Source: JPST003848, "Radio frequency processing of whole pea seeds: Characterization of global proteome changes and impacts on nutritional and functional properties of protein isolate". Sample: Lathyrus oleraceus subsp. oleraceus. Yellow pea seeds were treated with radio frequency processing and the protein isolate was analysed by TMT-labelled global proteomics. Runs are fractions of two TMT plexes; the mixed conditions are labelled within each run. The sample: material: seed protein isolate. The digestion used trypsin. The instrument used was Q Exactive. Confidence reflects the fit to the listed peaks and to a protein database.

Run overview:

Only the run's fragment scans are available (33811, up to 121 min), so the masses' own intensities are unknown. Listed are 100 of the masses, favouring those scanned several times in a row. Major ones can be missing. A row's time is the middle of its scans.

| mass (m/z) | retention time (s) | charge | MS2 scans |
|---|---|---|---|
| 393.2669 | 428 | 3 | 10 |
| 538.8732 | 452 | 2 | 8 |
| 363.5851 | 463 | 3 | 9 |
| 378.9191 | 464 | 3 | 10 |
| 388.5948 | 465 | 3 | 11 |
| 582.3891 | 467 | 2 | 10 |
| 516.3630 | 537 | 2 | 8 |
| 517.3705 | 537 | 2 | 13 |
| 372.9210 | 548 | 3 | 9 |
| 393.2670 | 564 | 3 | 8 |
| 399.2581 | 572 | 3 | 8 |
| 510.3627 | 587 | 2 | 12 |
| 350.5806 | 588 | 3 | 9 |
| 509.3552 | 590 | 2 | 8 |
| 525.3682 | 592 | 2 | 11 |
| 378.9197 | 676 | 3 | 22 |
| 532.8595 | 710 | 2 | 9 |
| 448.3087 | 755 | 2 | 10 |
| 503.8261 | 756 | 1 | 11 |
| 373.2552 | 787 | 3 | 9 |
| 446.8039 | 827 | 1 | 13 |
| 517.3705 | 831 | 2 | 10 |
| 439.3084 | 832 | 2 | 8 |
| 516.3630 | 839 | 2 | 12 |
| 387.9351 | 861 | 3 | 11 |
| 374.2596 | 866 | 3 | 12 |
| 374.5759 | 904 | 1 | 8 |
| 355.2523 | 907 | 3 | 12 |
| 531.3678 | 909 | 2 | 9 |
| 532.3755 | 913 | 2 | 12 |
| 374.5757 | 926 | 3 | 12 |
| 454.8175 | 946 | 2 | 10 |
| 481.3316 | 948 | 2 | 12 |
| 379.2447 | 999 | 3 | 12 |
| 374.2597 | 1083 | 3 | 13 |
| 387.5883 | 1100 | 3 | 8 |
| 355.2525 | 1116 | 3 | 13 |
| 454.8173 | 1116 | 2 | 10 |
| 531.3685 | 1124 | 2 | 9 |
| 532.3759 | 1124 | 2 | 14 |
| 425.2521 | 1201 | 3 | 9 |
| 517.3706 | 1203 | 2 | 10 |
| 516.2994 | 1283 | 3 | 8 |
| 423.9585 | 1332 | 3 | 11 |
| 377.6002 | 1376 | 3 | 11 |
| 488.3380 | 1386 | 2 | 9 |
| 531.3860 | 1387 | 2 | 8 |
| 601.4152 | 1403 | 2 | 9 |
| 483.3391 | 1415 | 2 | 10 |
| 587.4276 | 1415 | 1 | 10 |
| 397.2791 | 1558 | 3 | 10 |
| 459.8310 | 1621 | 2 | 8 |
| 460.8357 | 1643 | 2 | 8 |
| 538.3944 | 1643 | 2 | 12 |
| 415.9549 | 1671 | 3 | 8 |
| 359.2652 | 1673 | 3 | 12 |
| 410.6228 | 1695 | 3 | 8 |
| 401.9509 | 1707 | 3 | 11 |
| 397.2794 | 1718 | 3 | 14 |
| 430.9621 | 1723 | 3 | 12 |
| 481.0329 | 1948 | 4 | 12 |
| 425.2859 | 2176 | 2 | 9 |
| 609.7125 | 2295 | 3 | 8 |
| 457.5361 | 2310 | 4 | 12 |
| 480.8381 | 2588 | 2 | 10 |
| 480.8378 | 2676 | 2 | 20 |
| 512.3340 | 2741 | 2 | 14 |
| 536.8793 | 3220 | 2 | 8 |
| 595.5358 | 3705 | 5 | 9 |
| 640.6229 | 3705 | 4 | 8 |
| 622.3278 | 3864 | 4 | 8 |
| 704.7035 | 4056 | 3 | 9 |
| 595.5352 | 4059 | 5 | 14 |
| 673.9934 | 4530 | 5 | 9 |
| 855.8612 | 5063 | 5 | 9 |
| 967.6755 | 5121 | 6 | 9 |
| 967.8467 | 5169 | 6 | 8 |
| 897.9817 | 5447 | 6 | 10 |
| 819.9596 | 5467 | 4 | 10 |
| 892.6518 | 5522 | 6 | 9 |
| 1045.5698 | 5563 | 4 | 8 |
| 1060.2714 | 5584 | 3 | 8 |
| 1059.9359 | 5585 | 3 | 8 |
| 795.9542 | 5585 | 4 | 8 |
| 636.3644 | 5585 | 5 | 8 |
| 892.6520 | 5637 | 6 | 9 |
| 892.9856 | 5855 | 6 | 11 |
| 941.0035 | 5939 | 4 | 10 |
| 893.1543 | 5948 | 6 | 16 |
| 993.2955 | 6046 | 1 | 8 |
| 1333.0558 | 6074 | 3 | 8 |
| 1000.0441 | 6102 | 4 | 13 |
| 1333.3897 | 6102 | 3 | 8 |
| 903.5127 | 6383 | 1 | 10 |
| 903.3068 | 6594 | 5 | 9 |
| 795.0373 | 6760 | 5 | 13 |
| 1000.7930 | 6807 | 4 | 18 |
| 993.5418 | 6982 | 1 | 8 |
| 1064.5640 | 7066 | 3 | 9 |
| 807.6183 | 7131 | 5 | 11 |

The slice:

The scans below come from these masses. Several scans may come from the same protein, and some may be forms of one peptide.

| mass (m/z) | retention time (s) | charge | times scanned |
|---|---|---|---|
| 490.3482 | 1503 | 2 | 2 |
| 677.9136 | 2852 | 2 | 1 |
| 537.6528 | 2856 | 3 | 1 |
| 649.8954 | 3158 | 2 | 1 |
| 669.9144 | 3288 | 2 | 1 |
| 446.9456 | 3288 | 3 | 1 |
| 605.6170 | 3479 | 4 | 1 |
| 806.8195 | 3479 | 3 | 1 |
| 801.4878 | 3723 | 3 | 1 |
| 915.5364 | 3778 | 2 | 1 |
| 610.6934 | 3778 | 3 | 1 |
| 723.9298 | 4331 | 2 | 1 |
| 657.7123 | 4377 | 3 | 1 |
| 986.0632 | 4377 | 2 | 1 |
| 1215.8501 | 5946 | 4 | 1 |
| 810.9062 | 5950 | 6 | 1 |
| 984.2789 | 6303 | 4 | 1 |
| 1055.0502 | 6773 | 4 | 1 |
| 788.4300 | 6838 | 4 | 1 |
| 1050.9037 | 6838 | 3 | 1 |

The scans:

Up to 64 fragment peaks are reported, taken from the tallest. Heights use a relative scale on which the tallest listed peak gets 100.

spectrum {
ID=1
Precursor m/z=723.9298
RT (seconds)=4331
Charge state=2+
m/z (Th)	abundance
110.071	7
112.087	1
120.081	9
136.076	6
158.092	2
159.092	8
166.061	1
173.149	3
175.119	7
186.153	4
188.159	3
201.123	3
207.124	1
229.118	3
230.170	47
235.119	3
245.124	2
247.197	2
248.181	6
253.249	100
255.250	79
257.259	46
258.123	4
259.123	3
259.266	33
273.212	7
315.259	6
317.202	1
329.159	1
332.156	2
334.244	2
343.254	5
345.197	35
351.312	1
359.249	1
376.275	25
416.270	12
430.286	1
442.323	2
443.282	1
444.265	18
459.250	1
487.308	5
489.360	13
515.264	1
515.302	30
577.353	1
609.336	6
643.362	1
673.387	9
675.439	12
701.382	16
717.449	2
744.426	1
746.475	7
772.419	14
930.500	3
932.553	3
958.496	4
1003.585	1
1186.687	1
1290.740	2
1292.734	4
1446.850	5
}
Proposed sequence: [+229.1629]-DVAWAWLK[+229.1629]
ID confidence: near certain
What each peak is: 376.275 = y1, 489.360 = y2, 675.439 = y3, 746.475 = y4, 932.553 = y5, 1003.585 = y6, 345.197 = b1, 444.265 = b2, 515.302 = b3, 701.382 = b4, 772.419 = b5, 958.496 = b6, 359.249 = y1-NH3, 317.202 = a1, 416.270 = a2, 487.308 = a3, 673.387 = a4, 744.426 = a5, 930.500 = a6, 1446.850 = p, 329.159 = int(AWA), 159.092 = imm. W, 230.170 = tag ion

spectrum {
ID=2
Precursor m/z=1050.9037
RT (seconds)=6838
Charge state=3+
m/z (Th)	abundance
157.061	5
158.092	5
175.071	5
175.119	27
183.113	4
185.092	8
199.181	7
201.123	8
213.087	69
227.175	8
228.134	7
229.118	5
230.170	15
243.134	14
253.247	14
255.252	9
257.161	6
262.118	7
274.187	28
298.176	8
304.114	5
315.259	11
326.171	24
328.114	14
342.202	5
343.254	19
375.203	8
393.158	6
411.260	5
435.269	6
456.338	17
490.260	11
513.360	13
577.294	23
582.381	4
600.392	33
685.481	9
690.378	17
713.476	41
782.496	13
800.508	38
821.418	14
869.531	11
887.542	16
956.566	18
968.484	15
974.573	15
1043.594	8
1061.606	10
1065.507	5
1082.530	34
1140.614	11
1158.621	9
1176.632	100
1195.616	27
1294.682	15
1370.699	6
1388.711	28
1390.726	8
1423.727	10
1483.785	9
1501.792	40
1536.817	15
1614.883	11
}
Proposed sequence: [+229.1629]-ILGSLSSSSDPDLILEVLNFMLSSEVR
ID confidence: near certain
What each peak is: 175.119 = y1, 274.187 = y2, 490.260 = y4, 577.294 = y5, 690.378 = y6, 821.418 = y7, 968.484 = y8, 1082.530 = y9, 1195.616 = y10, 1294.682 = y11, 1423.727 = y12, 1536.817 = y13, 343.254 = b1, 456.338 = b2, 513.360 = b3, 600.392 = b4, 713.476 = b5, 800.508 = b6, 887.542 = b7, 974.573 = b8, 1061.606 = b9, 1176.632 = b10, 1388.711 = b12, 1501.792 = b13, 1614.883 = b14, 158.092 = y1-NH3, 257.161 = y2-NH3, 1065.507 = y9-NH3, 582.381 = b4-H2O, 782.496 = b6-H2O, 869.531 = b7-H2O, 956.566 = b8-H2O, 1043.594 = b9-H2O, 1158.621 = b10-H2O, 1370.699 = b12-H2O, 1483.785 = b13-H2O, 315.259 = a1, 685.481 = a5, 157.061 = int(SS-H2O), 175.071 = int(SS), 183.113 = int(SL-H2O), 185.092 = int(DP-CO), 199.181 = int(LI-CO), 201.123 = int(SL), 213.087 = int(DP), 227.175 = int(LI), 228.134 = int(LN), 229.118 = int(DL), 243.134 = int(LE), 262.118 = int(NF), 304.114 = int(SSE), 326.171 = int(PDL), 328.114 = int(DPD), 342.202 = int(DLI), 375.203 = int(LNF), 393.158 = int(NFM), 230.170 = tag ion

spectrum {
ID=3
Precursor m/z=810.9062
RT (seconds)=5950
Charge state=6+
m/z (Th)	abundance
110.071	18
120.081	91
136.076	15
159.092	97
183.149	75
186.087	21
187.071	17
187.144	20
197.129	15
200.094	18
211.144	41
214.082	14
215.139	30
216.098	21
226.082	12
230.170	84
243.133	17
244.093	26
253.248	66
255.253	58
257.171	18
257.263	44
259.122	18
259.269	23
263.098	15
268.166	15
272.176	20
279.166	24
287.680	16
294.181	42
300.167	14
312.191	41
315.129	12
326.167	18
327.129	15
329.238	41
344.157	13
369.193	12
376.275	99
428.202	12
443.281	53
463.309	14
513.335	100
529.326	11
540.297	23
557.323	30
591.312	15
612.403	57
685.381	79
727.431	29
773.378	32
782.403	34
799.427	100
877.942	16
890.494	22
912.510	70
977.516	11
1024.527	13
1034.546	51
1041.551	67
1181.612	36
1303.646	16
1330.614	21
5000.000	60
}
Proposed sequence: [+229.1629]-VNNQNLEFDQSQFLSSGAQGEGQWIVPITLC[+45.9877]FGSYDVHK[+229.1629]
ID confidence: very likely
What each peak is: 376.275 = y1, 513.335 = y2, 257.171 = y2^2, 612.403 = y3, 727.431 = y4, 890.494 = y5, 977.516 = y6, 1034.546 = y7, 1181.612 = y8, 591.312 = y8^2, 1330.614 = y9, 877.942 = y13^2, 329.238 = b1, 443.281 = b2, 557.323 = b3, 685.381 = b4, 799.427 = b5, 912.510 = b6, 1041.551 = b7, 1303.646 = b9, 540.297 = b3-NH3, 782.403 = b5-NH3, 1024.527 = b7-NH3, 529.326 = a3, 183.149 = int(PI-CO), 186.087 = int(QG), 187.071 = int(GE), 187.144 = int(IT-CO), 197.129 = int(VP), 211.144 = int(PI), 215.139 = int(IT), 216.098 = int(QS), 243.133 = int(LE), 244.093 = int(DQ), 294.181 = int(PIT-H2O), 312.191 = int(PIT), 315.129 = int(QGE), 344.157 = int(QSQ), 110.071 = imm. H, 120.081 = imm. F, 136.076 = imm. Y, 159.092 = imm. W, 230.170 = tag ion

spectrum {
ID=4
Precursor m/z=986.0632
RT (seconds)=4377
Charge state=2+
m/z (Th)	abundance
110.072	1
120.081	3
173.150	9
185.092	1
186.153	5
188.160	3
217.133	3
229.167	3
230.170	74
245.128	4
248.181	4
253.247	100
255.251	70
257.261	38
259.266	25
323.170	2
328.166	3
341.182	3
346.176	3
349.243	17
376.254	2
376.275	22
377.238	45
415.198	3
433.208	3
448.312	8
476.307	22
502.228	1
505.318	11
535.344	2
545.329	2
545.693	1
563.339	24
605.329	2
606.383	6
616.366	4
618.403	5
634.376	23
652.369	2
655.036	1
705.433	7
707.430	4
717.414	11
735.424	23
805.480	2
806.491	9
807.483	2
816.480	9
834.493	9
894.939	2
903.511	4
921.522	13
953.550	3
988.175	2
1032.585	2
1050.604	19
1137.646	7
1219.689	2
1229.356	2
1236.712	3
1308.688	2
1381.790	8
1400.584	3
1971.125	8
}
Proposed sequence: [+229.1629]-FVSATVSPFTSLEK[+229.1629]
ID confidence: near certain
What each peak is: 376.275 = y1, 505.318 = y2, 618.403 = y3, 705.433 = y4, 953.550 = y6, 1050.604 = y7, 1236.712 = y9, 377.238 = b1, 476.307 = b2, 563.339 = b3, 634.376 = b4, 735.424 = b5, 834.493 = b6, 921.522 = b7, 1032.585 = y7-H2O, 545.329 = b3-H2O, 616.366 = b4-H2O, 717.414 = b5-H2O, 816.480 = b6-H2O, 903.511 = b7-H2O, 349.243 = a1, 448.312 = a2, 535.344 = a3, 606.383 = a4, 707.430 = a5, 1971.125 = p, 185.092 = int(SP), 217.133 = int(PF-CO), 245.128 = int(PF), 328.166 = int(PFT-H2O), 346.176 = int(PFT), 433.208 = int(SPFT), 120.081 = imm. F, 230.170 = tag ion

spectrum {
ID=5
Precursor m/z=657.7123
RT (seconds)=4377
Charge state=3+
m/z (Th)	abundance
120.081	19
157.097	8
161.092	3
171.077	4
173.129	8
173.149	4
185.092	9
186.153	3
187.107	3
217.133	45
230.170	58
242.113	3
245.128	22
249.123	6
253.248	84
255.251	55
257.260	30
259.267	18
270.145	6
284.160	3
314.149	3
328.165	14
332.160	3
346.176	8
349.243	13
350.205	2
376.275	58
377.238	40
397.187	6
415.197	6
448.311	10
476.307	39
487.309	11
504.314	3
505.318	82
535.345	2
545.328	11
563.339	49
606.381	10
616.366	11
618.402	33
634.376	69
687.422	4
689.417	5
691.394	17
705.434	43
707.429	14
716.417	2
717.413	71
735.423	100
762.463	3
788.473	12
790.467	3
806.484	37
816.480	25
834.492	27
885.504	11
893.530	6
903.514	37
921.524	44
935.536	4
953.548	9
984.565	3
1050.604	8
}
The same neutral mass as scan 4, at another charge and at about the same time. The peaks in common include that scan's b6, b7, y1, y2, y3, y4, y6 and y7.
Proposed sequence: [+229.1629]-FVSATVSPFTSLEK[+229.1629]
ID confidence: near certain
What each peak is: 376.275 = y1, 505.318 = y2, 618.402 = y3, 705.434 = y4, 806.484 = y5, 953.548 = y6, 1050.604 = y7, 377.238 = b1, 476.307 = b2, 563.339 = b3, 634.376 = b4, 735.423 = b5, 834.492 = b6, 921.524 = b7, 487.309 = y2-H2O, 687.422 = y4-H2O, 788.473 = y5-H2O, 935.536 = y6-H2O, 545.328 = b3-H2O, 616.366 = b4-H2O, 717.413 = b5-H2O, 816.480 = b6-H2O, 903.514 = b7-H2O, 349.243 = a1, 448.311 = a2, 535.345 = a3, 606.381 = a4, 707.429 = a5, 893.530 = a7, 157.097 = int(SP-CO), 185.092 = int(SP), 187.107 = int(VS), 217.133 = int(PF-CO), 245.128 = int(PF), 249.123 = int(FT), 284.160 = int(VSP), 314.149 = int(SPF-H2O), 328.165 = int(PFT-H2O), 332.160 = int(SPF), 346.176 = int(PFT), 120.081 = imm. F, 230.170 = tag ion

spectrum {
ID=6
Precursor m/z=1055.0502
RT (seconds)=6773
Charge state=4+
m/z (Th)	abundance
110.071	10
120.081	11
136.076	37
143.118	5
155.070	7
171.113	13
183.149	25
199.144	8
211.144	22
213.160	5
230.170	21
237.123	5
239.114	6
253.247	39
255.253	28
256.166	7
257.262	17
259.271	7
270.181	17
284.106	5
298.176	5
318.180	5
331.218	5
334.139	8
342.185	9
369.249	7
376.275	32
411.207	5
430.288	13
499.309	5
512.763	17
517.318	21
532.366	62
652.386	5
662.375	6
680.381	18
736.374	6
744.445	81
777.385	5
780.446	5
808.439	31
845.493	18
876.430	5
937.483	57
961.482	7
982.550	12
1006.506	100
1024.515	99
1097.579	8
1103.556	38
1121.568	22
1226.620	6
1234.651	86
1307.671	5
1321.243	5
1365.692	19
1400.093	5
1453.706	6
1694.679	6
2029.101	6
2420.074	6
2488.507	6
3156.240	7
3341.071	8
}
Proposed sequence: [+229.1629]-TVSYQESPIMSTYLVAVVVGLFDYVEDHTPDGVK[+229.1629]
ID confidence: near certain
What each peak is: 376.275 = y1, 532.366 = y3, 744.445 = y5, 845.493 = y6, 982.550 = y7, 1097.579 = y8, 1226.620 = y9, 331.218 = b1, 430.288 = b2, 517.318 = b3, 680.381 = b4, 808.439 = b5, 937.483 = b6, 1024.515 = b7, 1121.568 = b8, 1234.651 = b9, 1365.692 = b10, 1307.671 = y10-H2O, 736.374 = y11-NH3^2, 499.309 = b3-H2O, 662.375 = b4-H2O, 1006.506 = b7-H2O, 1103.556 = b8-H2O, 652.386 = a4, 780.446 = a5, 143.118 = int(VA-CO), 171.113 = int(VA), 183.149 = int(PI-CO), 199.144 = int(VV), 211.144 = int(PI), 213.160 = int(LV), 239.114 = int(HT), 256.166 = int(VVG), 270.181 = int(VAV), 298.176 = int(SPI), 318.180 = int(GLF), 342.185 = int(PIM), 369.249 = int(VAVV), 110.071 = imm. H, 120.081 = imm. F, 136.076 = imm. Y, 230.170 = tag ion

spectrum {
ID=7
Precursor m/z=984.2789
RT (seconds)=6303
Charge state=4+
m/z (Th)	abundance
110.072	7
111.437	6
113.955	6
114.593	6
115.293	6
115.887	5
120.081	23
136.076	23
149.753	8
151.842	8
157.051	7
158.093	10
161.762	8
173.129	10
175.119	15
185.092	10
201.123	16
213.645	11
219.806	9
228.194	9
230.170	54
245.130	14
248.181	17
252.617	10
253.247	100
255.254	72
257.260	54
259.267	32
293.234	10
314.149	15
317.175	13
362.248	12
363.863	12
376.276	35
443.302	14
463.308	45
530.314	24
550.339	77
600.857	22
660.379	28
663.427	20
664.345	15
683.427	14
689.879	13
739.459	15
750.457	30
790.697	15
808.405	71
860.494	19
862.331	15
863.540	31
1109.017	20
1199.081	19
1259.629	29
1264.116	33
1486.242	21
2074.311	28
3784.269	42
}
Proposed sequence: [+229.1629]-ESLTSLLNLMAAYREEDDYTVLSNLISISSK[+229.1629]
ID confidence: very likely
What each peak is: 376.276 = y1, 463.308 = y2, 550.339 = y3, 663.427 = y4, 750.457 = y5, 863.540 = y6, 660.379 = b4, 860.494 = b6, 1264.116 = b20-H2O^2, 136.076 = imm. Y, 230.170 = tag ion

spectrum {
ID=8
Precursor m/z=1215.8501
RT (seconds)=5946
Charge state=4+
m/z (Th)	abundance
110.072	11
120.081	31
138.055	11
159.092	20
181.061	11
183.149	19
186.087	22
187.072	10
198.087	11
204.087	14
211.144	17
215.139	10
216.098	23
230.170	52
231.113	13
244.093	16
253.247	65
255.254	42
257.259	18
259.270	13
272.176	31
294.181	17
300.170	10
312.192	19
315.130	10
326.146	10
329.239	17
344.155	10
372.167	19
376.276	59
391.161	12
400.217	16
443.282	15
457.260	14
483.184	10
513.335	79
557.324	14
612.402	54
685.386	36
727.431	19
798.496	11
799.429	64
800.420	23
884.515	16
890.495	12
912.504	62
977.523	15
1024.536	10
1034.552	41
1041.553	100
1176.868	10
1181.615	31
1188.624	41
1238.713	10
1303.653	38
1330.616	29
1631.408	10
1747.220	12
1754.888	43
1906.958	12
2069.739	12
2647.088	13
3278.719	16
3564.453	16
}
The same neutral mass as scan 3, at another charge and at about the same time. Shared peaks include that scan's y2, y3, y4, y5, y6, y7, y8 and y9.
Proposed sequence: [+229.1629]-VNNQNLEFDQSQFLSSGAQGEGQWIVPITLC[+45.9877]FGSYDVHK[+229.1629]
ID confidence: very likely
What each peak is: 376.276 = y1, 513.335 = y2, 612.402 = y3, 727.431 = y4, 890.495 = y5, 977.523 = y6, 1034.552 = y7, 1181.615 = y8, 1330.616 = y9, 1754.888 = y13, 329.239 = b1, 443.282 = b2, 557.324 = b3, 685.386 = b4, 799.429 = b5, 912.504 = b6, 1041.553 = b7, 1188.624 = b8, 1303.653 = b9, 1906.958 = b14, 1024.536 = b7-NH3, 884.515 = a6, 183.149 = int(PI-CO), 186.087 = int(QG), 187.072 = int(GE), 198.087 = int(QS-H2O), 211.144 = int(PI), 215.139 = int(IT), 216.098 = int(QS), 244.093 = int(DQ), 272.176 = int(WI-CO), 294.181 = int(PIT-H2O), 300.170 = int(WI), 312.192 = int(PIT), 315.130 = int(QGE), 326.146 = int(QSQ-H2O), 344.155 = int(QSQ), 372.167 = int(GQW), 391.161 = int(FDQ), 110.072 = imm. H, 120.081 = imm. F, 159.092 = imm. W, 230.170 = tag ion

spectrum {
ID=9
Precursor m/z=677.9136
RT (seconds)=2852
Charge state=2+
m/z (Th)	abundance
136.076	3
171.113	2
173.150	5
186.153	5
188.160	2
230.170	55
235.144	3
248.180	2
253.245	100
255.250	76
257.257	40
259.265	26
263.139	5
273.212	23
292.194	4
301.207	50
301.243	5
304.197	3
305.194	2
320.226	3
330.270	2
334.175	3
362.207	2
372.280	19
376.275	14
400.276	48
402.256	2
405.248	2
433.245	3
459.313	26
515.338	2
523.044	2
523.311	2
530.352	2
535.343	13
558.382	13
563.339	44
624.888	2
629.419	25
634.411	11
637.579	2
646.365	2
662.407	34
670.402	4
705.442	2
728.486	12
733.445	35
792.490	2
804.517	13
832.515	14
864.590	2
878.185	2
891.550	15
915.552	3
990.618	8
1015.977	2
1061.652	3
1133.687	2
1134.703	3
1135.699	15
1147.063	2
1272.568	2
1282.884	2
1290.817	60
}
Proposed sequence: [+229.1629]-AVYVAVM[+15.9949]K[+229.1629]
ID confidence: near certain
What each peak is: 376.275 = y1, 523.311 = y2, 792.490 = y5, 301.207 = b1, 400.276 = b2, 563.339 = b3, 662.407 = b4, 733.445 = b5, 832.515 = b6, 459.313 = y2-CH4SO, 558.382 = y3-CH4SO, 629.419 = y4-CH4SO, 728.486 = y5-CH4SO, 891.550 = y6-CH4SO, 990.618 = y7-CH4SO, 915.552 = b7-CH4SO, 273.212 = a1, 372.280 = a2, 535.343 = a3, 634.411 = a4, 804.517 = a6, 334.175 = int(YVA), 362.207 = int(VYV), 433.245 = int(VYVA), 136.076 = imm. Y, 230.170 = tag ion

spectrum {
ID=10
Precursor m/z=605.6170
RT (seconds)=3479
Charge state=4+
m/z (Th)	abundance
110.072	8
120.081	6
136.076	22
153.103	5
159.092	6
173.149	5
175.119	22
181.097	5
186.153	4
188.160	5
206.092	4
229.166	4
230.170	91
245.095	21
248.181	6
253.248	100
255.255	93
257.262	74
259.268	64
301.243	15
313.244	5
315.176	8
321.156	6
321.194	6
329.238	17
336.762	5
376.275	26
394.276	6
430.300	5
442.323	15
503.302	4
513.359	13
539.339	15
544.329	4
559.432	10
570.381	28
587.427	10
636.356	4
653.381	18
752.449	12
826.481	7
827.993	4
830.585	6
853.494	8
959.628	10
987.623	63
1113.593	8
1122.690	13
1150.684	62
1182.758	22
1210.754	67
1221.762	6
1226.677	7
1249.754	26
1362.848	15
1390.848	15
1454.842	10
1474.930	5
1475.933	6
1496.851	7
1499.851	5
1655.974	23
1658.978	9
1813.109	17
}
Proposed sequence: [+229.1629]-VIAGPGEK[+229.1629]PM[+15.9949]IVVNYK[+229.1629] picked at isotope +1
ID confidence: very likely
Other possibilities: [+229.1629]-VIAGPGEK[+229.1629]P[+15.9949]MIVVNYK[+229.1629] picked at isotope +1 (long shot)
What each peak is for the leading candidate: 376.275 = y1, 539.339 = y2, 653.381 = y3, 752.449 = y4, 329.238 = b1, 442.323 = b2, 513.359 = b3, 570.381 = b4, 853.494 = b7, 1210.754 = b8, 1454.842 = b10, 636.356 = y3-NH3, 1390.848 = b10-CH4SO, 301.243 = a1, 1182.758 = a8, 544.329 = int(GEK[+229.1629]), 136.076 = imm. Y, 230.170 = tag ion

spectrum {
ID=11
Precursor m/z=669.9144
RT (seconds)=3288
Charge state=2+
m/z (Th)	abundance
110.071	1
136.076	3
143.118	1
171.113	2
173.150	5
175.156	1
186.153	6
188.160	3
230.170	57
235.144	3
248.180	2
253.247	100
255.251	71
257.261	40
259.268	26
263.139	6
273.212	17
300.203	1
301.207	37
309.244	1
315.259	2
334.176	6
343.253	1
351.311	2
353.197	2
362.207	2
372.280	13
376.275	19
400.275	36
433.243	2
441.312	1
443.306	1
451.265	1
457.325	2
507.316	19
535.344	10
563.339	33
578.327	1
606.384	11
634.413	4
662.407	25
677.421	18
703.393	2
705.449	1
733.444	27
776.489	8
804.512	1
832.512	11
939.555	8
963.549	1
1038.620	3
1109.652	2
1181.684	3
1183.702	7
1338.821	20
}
Against scan 9, this peptide measures about 16.00 Da lighter. The peaks in common include scan 9's b1, b2, b3, b4, b5, b6 and y1. Shifted by that mass: that scan's y2 to 507.316, y5 to 776.489.
Proposed sequence: [+229.1629]-AVYVAVMK[+229.1629]
ID confidence: near certain
What each peak is: 376.275 = y1, 507.316 = y2, 606.384 = y3, 677.421 = y4, 776.489 = y5, 939.555 = y6, 1038.620 = y7, 301.207 = b1, 400.275 = b2, 563.339 = b3, 662.407 = b4, 733.444 = b5, 832.512 = b6, 963.549 = b7, 273.212 = a1, 372.280 = a2, 535.344 = a3, 634.413 = a4, 705.449 = a5, 804.512 = a6, 1338.821 = p, 143.118 = int(VA-CO), 171.113 = int(VA), 235.144 = int(VY-CO), 263.139 = int(VY), 334.176 = int(YVA), 362.207 = int(VYV), 433.243 = int(VYVA), 136.076 = imm. Y, 230.170 = tag ion

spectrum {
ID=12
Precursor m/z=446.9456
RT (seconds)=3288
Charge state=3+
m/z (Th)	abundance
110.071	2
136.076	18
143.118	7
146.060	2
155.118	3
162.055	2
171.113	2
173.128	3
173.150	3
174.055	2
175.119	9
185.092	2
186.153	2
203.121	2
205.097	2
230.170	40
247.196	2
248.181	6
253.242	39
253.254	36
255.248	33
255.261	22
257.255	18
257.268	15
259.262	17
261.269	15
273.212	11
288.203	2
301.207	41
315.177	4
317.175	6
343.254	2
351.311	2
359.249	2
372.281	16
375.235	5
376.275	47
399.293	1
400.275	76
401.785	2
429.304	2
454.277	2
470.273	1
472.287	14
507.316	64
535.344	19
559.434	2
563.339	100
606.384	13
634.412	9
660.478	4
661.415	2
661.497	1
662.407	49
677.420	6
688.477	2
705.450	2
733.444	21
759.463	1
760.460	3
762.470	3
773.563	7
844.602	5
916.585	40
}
The same neutral mass as scan 11, at another charge and at about the same time. Recurring here: scan 11's b2, b3, b4, b5, y1, y2, y3 and y4.
Proposed sequence: [+229.1629]-AVYVAVMK[+229.1629]
ID confidence: near certain
What each peak is: 376.275 = y1, 507.316 = y2, 606.384 = y3, 677.420 = y4, 301.207 = b1, 400.275 = b2, 563.339 = b3, 662.407 = b4, 733.444 = b5, 359.249 = y1-NH3, 759.463 = y5-NH3, 273.212 = a1, 372.281 = a2, 535.344 = a3, 634.412 = a4, 705.450 = a5, 143.118 = int(VA-CO), 171.113 = int(VA), 136.076 = imm. Y, 230.170 = tag ion

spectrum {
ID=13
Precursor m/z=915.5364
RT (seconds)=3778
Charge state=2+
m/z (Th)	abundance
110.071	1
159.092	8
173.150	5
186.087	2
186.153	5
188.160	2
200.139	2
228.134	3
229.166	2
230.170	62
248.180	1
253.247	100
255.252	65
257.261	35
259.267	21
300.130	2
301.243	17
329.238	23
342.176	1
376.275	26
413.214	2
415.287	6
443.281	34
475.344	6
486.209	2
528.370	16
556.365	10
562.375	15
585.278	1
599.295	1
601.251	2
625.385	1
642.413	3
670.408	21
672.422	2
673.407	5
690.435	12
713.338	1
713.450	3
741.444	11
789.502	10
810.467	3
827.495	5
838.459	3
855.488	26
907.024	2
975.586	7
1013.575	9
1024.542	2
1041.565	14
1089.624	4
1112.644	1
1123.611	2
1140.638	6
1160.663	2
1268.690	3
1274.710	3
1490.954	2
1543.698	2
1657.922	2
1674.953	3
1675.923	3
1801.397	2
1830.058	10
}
Proposed sequence: [+229.1629]-VNINANWVQSVK[+229.1629]
ID confidence: near certain
What each peak is: 376.275 = y1, 475.344 = y2, 562.375 = y3, 690.435 = y4, 789.502 = y5, 975.586 = y6, 1089.624 = y7, 1160.663 = y8, 1274.710 = y9, 329.238 = b1, 443.281 = b2, 556.365 = b3, 670.408 = b4, 741.444 = b5, 855.488 = b6, 1041.565 = b7, 1140.638 = b8, 1268.690 = b9, 672.422 = y4-H2O, 673.407 = y4-NH3, 838.459 = b6-NH3, 1024.542 = b7-NH3, 1123.611 = b8-NH3, 301.243 = a1, 415.287 = a2, 528.370 = a3, 642.413 = a4, 713.450 = a5, 827.495 = a6, 1013.575 = a7, 1112.644 = a8, 907.024 = p-NH3^2, 1830.058 = p, 186.087 = int(NA), 200.139 = int(NI-CO), 228.134 = int(NI), 300.130 = int(NAN), 342.176 = int(NIN), 413.214 = int(NINA), 486.209 = int(NANW), 159.092 = imm. W, 230.170 = tag ion

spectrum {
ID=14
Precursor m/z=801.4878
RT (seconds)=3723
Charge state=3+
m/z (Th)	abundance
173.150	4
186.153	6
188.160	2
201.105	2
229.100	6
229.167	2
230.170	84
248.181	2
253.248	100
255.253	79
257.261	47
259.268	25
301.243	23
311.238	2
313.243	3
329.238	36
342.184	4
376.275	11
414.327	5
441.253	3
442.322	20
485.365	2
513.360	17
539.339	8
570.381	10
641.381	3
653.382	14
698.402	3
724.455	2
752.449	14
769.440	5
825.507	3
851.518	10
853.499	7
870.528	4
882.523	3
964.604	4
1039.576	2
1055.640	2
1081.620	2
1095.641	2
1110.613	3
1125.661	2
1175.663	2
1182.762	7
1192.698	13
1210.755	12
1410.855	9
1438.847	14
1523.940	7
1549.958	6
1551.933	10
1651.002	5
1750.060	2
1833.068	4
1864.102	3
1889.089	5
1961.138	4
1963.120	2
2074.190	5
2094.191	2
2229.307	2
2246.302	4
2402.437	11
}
Proposed sequence: [+229.1629]-VIAGPGEK[+229.1629]PMIVVNYK[+229.1629]
ID confidence: near certain
What each peak is: 376.275 = y1, 539.339 = y2, 653.382 = y3, 752.449 = y4, 851.518 = y5, 964.604 = y6, 1095.641 = y7, 1192.698 = y8, 1549.958 = y9, 1833.068 = y12, 1961.138 = y14, 329.238 = b1, 442.322 = b2, 513.360 = b3, 570.381 = b4, 724.455 = b6, 853.499 = b7, 1210.755 = b8, 1438.847 = b10, 1551.933 = b11, 1651.002 = b12, 1750.060 = b13, 1864.102 = b14, 1175.663 = y8-NH3, 301.243 = a1, 414.327 = a2, 485.365 = a3, 825.507 = a7, 1182.762 = a8, 1410.855 = a10, 1523.940 = a11, 2402.437 = p, 342.184 = int(PMI), 441.253 = int(PMIV), 641.381 = int(PGEK[+229.1629]), 230.170 = tag ion

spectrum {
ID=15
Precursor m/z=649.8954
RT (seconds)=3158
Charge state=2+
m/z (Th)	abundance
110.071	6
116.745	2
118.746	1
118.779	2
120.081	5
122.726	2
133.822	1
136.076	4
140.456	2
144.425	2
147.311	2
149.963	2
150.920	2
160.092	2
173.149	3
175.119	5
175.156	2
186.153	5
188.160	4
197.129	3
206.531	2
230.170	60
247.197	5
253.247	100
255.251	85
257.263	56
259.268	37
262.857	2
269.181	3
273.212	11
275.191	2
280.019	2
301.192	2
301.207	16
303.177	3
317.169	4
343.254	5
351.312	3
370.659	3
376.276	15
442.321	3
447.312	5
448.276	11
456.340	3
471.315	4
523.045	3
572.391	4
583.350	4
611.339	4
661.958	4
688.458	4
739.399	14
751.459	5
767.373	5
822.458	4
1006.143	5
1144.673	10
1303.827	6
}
Proposed sequence: [+229.1629]-AFYQLAK[+229.1629]
ID confidence: near certain
What each peak is: 376.276 = y1, 447.312 = y2, 688.458 = y4, 301.207 = b1, 448.276 = b2, 611.339 = b3, 739.399 = b4, 273.212 = a1, 583.350 = a3, 120.081 = imm. F, 136.076 = imm. Y, 230.170 = tag ion

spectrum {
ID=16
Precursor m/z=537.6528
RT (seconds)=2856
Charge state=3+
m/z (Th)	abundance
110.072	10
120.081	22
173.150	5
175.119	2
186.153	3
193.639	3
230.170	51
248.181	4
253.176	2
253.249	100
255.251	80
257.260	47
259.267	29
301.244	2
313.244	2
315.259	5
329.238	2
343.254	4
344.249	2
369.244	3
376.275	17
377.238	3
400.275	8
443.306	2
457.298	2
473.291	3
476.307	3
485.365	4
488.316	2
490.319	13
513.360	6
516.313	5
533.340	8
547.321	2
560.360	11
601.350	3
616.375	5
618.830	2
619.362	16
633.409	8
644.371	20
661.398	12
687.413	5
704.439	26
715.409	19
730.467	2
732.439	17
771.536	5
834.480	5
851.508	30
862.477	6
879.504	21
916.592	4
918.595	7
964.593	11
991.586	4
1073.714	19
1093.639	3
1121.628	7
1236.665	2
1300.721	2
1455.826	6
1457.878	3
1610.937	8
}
Proposed sequence: [+229.1629]-RFQAFLENK[+229.1629]
ID confidence: near certain
What each peak is: 376.275 = y1, 490.319 = y2, 619.362 = y3, 193.639 = b1^2, 533.340 = b2, 661.398 = b3, 732.439 = b4, 879.504 = b5, 1121.628 = b7, 473.291 = y2-NH3, 601.350 = y3-H2O, 516.313 = b2-NH3, 644.371 = b3-NH3, 715.409 = b4-NH3, 862.477 = b5-NH3, 633.409 = a3, 704.439 = a4, 851.508 = a5, 1093.639 = a7, 1610.937 = p, 120.081 = imm. F, 230.170 = tag ion

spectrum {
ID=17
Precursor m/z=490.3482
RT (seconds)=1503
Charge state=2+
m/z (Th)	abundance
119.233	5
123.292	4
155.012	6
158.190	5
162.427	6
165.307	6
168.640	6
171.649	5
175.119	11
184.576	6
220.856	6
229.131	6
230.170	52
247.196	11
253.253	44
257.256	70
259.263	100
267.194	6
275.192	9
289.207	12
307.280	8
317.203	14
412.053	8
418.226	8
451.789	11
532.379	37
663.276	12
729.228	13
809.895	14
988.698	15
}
Proposed sequence: unknown

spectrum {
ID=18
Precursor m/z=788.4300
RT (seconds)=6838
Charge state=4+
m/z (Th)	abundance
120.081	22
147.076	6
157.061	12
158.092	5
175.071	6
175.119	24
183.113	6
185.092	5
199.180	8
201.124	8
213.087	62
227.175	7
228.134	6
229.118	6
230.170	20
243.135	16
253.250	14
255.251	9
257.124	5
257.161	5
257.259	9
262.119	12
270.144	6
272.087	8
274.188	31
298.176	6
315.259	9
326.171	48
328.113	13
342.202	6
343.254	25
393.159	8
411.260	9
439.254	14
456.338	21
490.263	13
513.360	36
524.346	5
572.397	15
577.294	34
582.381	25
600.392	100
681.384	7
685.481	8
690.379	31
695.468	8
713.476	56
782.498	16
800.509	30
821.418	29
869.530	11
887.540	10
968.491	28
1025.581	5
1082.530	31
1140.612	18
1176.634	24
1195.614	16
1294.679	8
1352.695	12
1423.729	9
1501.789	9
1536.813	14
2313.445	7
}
Same neutral mass as scan 2, at another charge and at about the same time. Recurring here: that scan's y6, y7, y8, y9, y10, y11, y12 and y13.
Proposed sequence: [+229.1629]-ILGSLSSSSDPDLILEVLNFMLSSEVR
ID confidence: near certain
What each peak is: 175.119 = y1, 274.188 = y2, 490.263 = y4, 577.294 = y5, 690.379 = y6, 821.418 = y7, 968.491 = y8, 1082.530 = y9, 1195.614 = y10, 1294.679 = y11, 1423.729 = y12, 1536.813 = y13, 343.254 = b1, 456.338 = b2, 513.360 = b3, 600.392 = b4, 713.476 = b5, 800.509 = b6, 887.540 = b7, 1176.634 = b10, 1501.789 = b13, 158.092 = y1-NH3, 257.161 = y2-NH3, 582.381 = b4-H2O, 695.468 = b5-H2O, 782.498 = b6-H2O, 869.530 = b7-H2O, 315.259 = a1, 572.397 = a4, 685.481 = a5, 147.076 = int(SS-CO), 157.061 = int(SS-H2O), 175.071 = int(SS), 183.113 = int(SL-H2O), 185.092 = int(DP-CO), 199.180 = int(LI-CO), 201.124 = int(SL), 213.087 = int(DP), 227.175 = int(LI), 228.134 = int(LN), 229.118 = int(DL), 243.135 = int(LE), 262.119 = int(NF), 326.171 = int(PDL), 328.113 = int(DPD), 342.202 = int(DLI), 393.159 = int(NFM), 439.254 = int(PDLI), 681.384 = int(PDLILE), 120.081 = imm. F, 230.170 = tag ion

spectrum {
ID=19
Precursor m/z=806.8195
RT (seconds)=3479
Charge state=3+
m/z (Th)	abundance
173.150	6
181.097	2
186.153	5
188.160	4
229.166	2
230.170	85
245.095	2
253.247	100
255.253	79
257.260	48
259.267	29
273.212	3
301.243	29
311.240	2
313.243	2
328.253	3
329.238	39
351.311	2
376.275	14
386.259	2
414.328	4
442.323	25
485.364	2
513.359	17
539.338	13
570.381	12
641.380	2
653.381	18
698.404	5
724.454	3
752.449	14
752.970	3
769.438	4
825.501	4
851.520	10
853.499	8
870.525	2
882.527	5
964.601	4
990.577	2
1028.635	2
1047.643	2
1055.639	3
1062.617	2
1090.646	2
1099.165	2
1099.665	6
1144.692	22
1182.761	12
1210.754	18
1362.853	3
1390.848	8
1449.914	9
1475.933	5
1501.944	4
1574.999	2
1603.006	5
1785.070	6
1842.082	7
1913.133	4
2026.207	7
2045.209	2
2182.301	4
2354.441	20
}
Against scan 14, this peptide measures about 16.00 Da heavier. Shared peaks include scan 14's b7, b8, y1, y2, y3, y4, y5 and y6.
Proposed sequence: [+229.1629]-VIAGPGEK[+229.1629]PM[+15.9949]IVVNYK[+229.1629]
ID confidence: near certain
What each peak is: 376.275 = y1, 539.338 = y2, 653.381 = y3, 752.449 = y4, 851.520 = y5, 964.601 = y6, 329.238 = b1, 442.323 = b2, 513.359 = b3, 570.381 = b4, 724.454 = b6, 853.499 = b7, 1210.754 = b8, 1047.643 = y7-CH4SO, 1144.692 = y8-CH4SO, 1501.944 = y9-CH4SO, 1785.070 = y12-CH4SO, 1842.082 = y13-CH4SO, 1913.133 = y14-CH4SO, 2026.207 = y15-CH4SO, 1390.848 = b10-CH4SO, 1603.006 = b12-CH4SO, 301.243 = a1, 414.328 = a2, 485.364 = a3, 825.501 = a7, 1182.761 = a8, 641.380 = int(PGEK[+229.1629]), 230.170 = tag ion

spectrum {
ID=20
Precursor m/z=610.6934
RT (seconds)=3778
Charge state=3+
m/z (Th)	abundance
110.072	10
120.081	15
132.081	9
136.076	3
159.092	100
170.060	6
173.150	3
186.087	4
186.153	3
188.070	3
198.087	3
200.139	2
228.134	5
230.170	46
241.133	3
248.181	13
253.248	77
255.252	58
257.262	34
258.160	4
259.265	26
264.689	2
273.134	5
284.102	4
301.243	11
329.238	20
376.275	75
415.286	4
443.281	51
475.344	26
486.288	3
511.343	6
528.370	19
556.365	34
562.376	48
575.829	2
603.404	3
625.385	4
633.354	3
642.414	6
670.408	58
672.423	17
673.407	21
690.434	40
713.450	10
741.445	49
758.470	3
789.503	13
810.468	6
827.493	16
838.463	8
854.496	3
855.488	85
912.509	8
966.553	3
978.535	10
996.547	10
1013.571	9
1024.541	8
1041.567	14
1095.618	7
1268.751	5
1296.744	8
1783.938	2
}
Same neutral mass as scan 13, at another charge and at about the same time. Shared peaks include scan 13's b5, b6, b7, y1, y2, y3, y4 and y5.
Proposed sequence: [+229.1629]-VNINANWVQSVK[+229.1629]
ID confidence: near certain
What each peak is: 376.275 = y1, 475.344 = y2, 562.376 = y3, 690.434 = y4, 789.503 = y5, 329.238 = b1, 443.281 = b2, 556.365 = b3, 670.408 = b4, 741.445 = b5, 855.488 = b6, 1041.567 = b7, 672.423 = y4-H2O, 673.407 = y4-NH3, 838.463 = b6-NH3, 1024.541 = b7-NH3, 301.243 = a1, 415.286 = a2, 528.370 = a3, 642.414 = a4, 713.450 = a5, 827.493 = a6, 1013.571 = a7, 186.087 = int(NA), 200.139 = int(NI-CO), 228.134 = int(NI), 159.092 = imm. W, 230.170 = tag ion

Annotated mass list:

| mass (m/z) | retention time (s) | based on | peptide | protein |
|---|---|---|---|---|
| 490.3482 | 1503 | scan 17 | unlabelled | - |
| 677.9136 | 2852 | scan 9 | [+229.1629]-AVYVAVM[+15.9949]K[+229.1629] | Aminopeptidase (A0A9D4WJM1) |
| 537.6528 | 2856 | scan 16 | [+229.1629]-RFQAFLENK[+229.1629] | Aminopeptidase (A0A9D4WJM1) |
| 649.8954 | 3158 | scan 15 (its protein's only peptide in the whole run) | [+229.1629]-AFYQLAK[+229.1629] | ERAD-associated E3 ubiquitin-protein ligase component hrd3a (A0A9D4VFK9) (rests on one peptide) |
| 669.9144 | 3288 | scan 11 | [+229.1629]-AVYVAVMK[+229.1629] | Aminopeptidase (A0A9D4WJM1) |
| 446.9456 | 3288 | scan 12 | [+229.1629]-AVYVAVMK[+229.1629] | Aminopeptidase (A0A9D4WJM1) |
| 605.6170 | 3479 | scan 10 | [+229.1629]-VIAGPGEK[+229.1629]PM[+15.9949]IVVNYK[+229.1629] picked at isotope +1 (site uncertain) | Mediator of RNA polymerase II transcription subunit 37c (A0A9D4Y742) |
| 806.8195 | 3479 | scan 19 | [+229.1629]-VIAGPGEK[+229.1629]PM[+15.9949]IVVNYK[+229.1629] | Mediator of RNA polymerase II transcription subunit 37c (A0A9D4Y742) |
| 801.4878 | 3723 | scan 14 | [+229.1629]-VIAGPGEK[+229.1629]PMIVVNYK[+229.1629] | Mediator of RNA polymerase II transcription subunit 37c (A0A9D4Y742) |
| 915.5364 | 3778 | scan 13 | [+229.1629]-VNINANWVQSVK[+229.1629] | Aminopeptidase (A0A9D4WJM1) |
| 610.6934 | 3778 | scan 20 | [+229.1629]-VNINANWVQSVK[+229.1629] | Aminopeptidase (A0A9D4WJM1) |
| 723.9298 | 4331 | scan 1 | [+229.1629]-DVAWAWLK[+229.1629] | Aminopeptidase (A0A9D4WJM1) |
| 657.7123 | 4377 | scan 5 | [+229.1629]-FVSATVSPFTSLEK[+229.1629] | Aminopeptidase (A0A9D4WJM1) |
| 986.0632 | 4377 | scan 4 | [+229.1629]-FVSATVSPFTSLEK[+229.1629] | Aminopeptidase (A0A9D4WJM1) |
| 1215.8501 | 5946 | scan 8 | [+229.1629]-VNNQNLEFDQSQFLSSGAQGEGQWIVPITLC[+45.9877]FGSYDVHK[+229.1629] | Aminopeptidase (A0A9D4WJM1) |
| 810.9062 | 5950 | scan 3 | [+229.1629]-VNNQNLEFDQSQFLSSGAQGEGQWIVPITLC[+45.9877]FGSYDVHK[+229.1629] | Aminopeptidase (A0A9D4WJM1) |
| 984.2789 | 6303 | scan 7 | [+229.1629]-ESLTSLLNLMAAYREEDDYTVLSNLISISSK[+229.1629] | Aminopeptidase (A0A9D4WJM1) |
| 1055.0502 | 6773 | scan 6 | [+229.1629]-TVSYQESPIMSTYLVAVVVGLFDYVEDHTPDGVK[+229.1629] | Aminopeptidase (A0A9D4WJM1) |
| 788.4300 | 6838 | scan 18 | [+229.1629]-ILGSLSSSSDPDLILEVLNFMLSSEVR | Aminopeptidase (A0A9D4WJM1) |
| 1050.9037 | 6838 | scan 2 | [+229.1629]-ILGSLSSSSDPDLILEVLNFMLSSEVR | Aminopeptidase (A0A9D4WJM1) |

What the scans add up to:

- Scans 1, 2, 3, 4, 5, 6, 7, 8, 9, 11, 12, 13, 16, 18 and 20: 9 peptides of Aminopeptidase (KIW84_051242, A0A9D4WJM1). These scans cover residues 239-272, 516-554, 635-665, 734-742, 754-761, 790-816, 832-839, 858-871 and 898-909 of its 926 residues.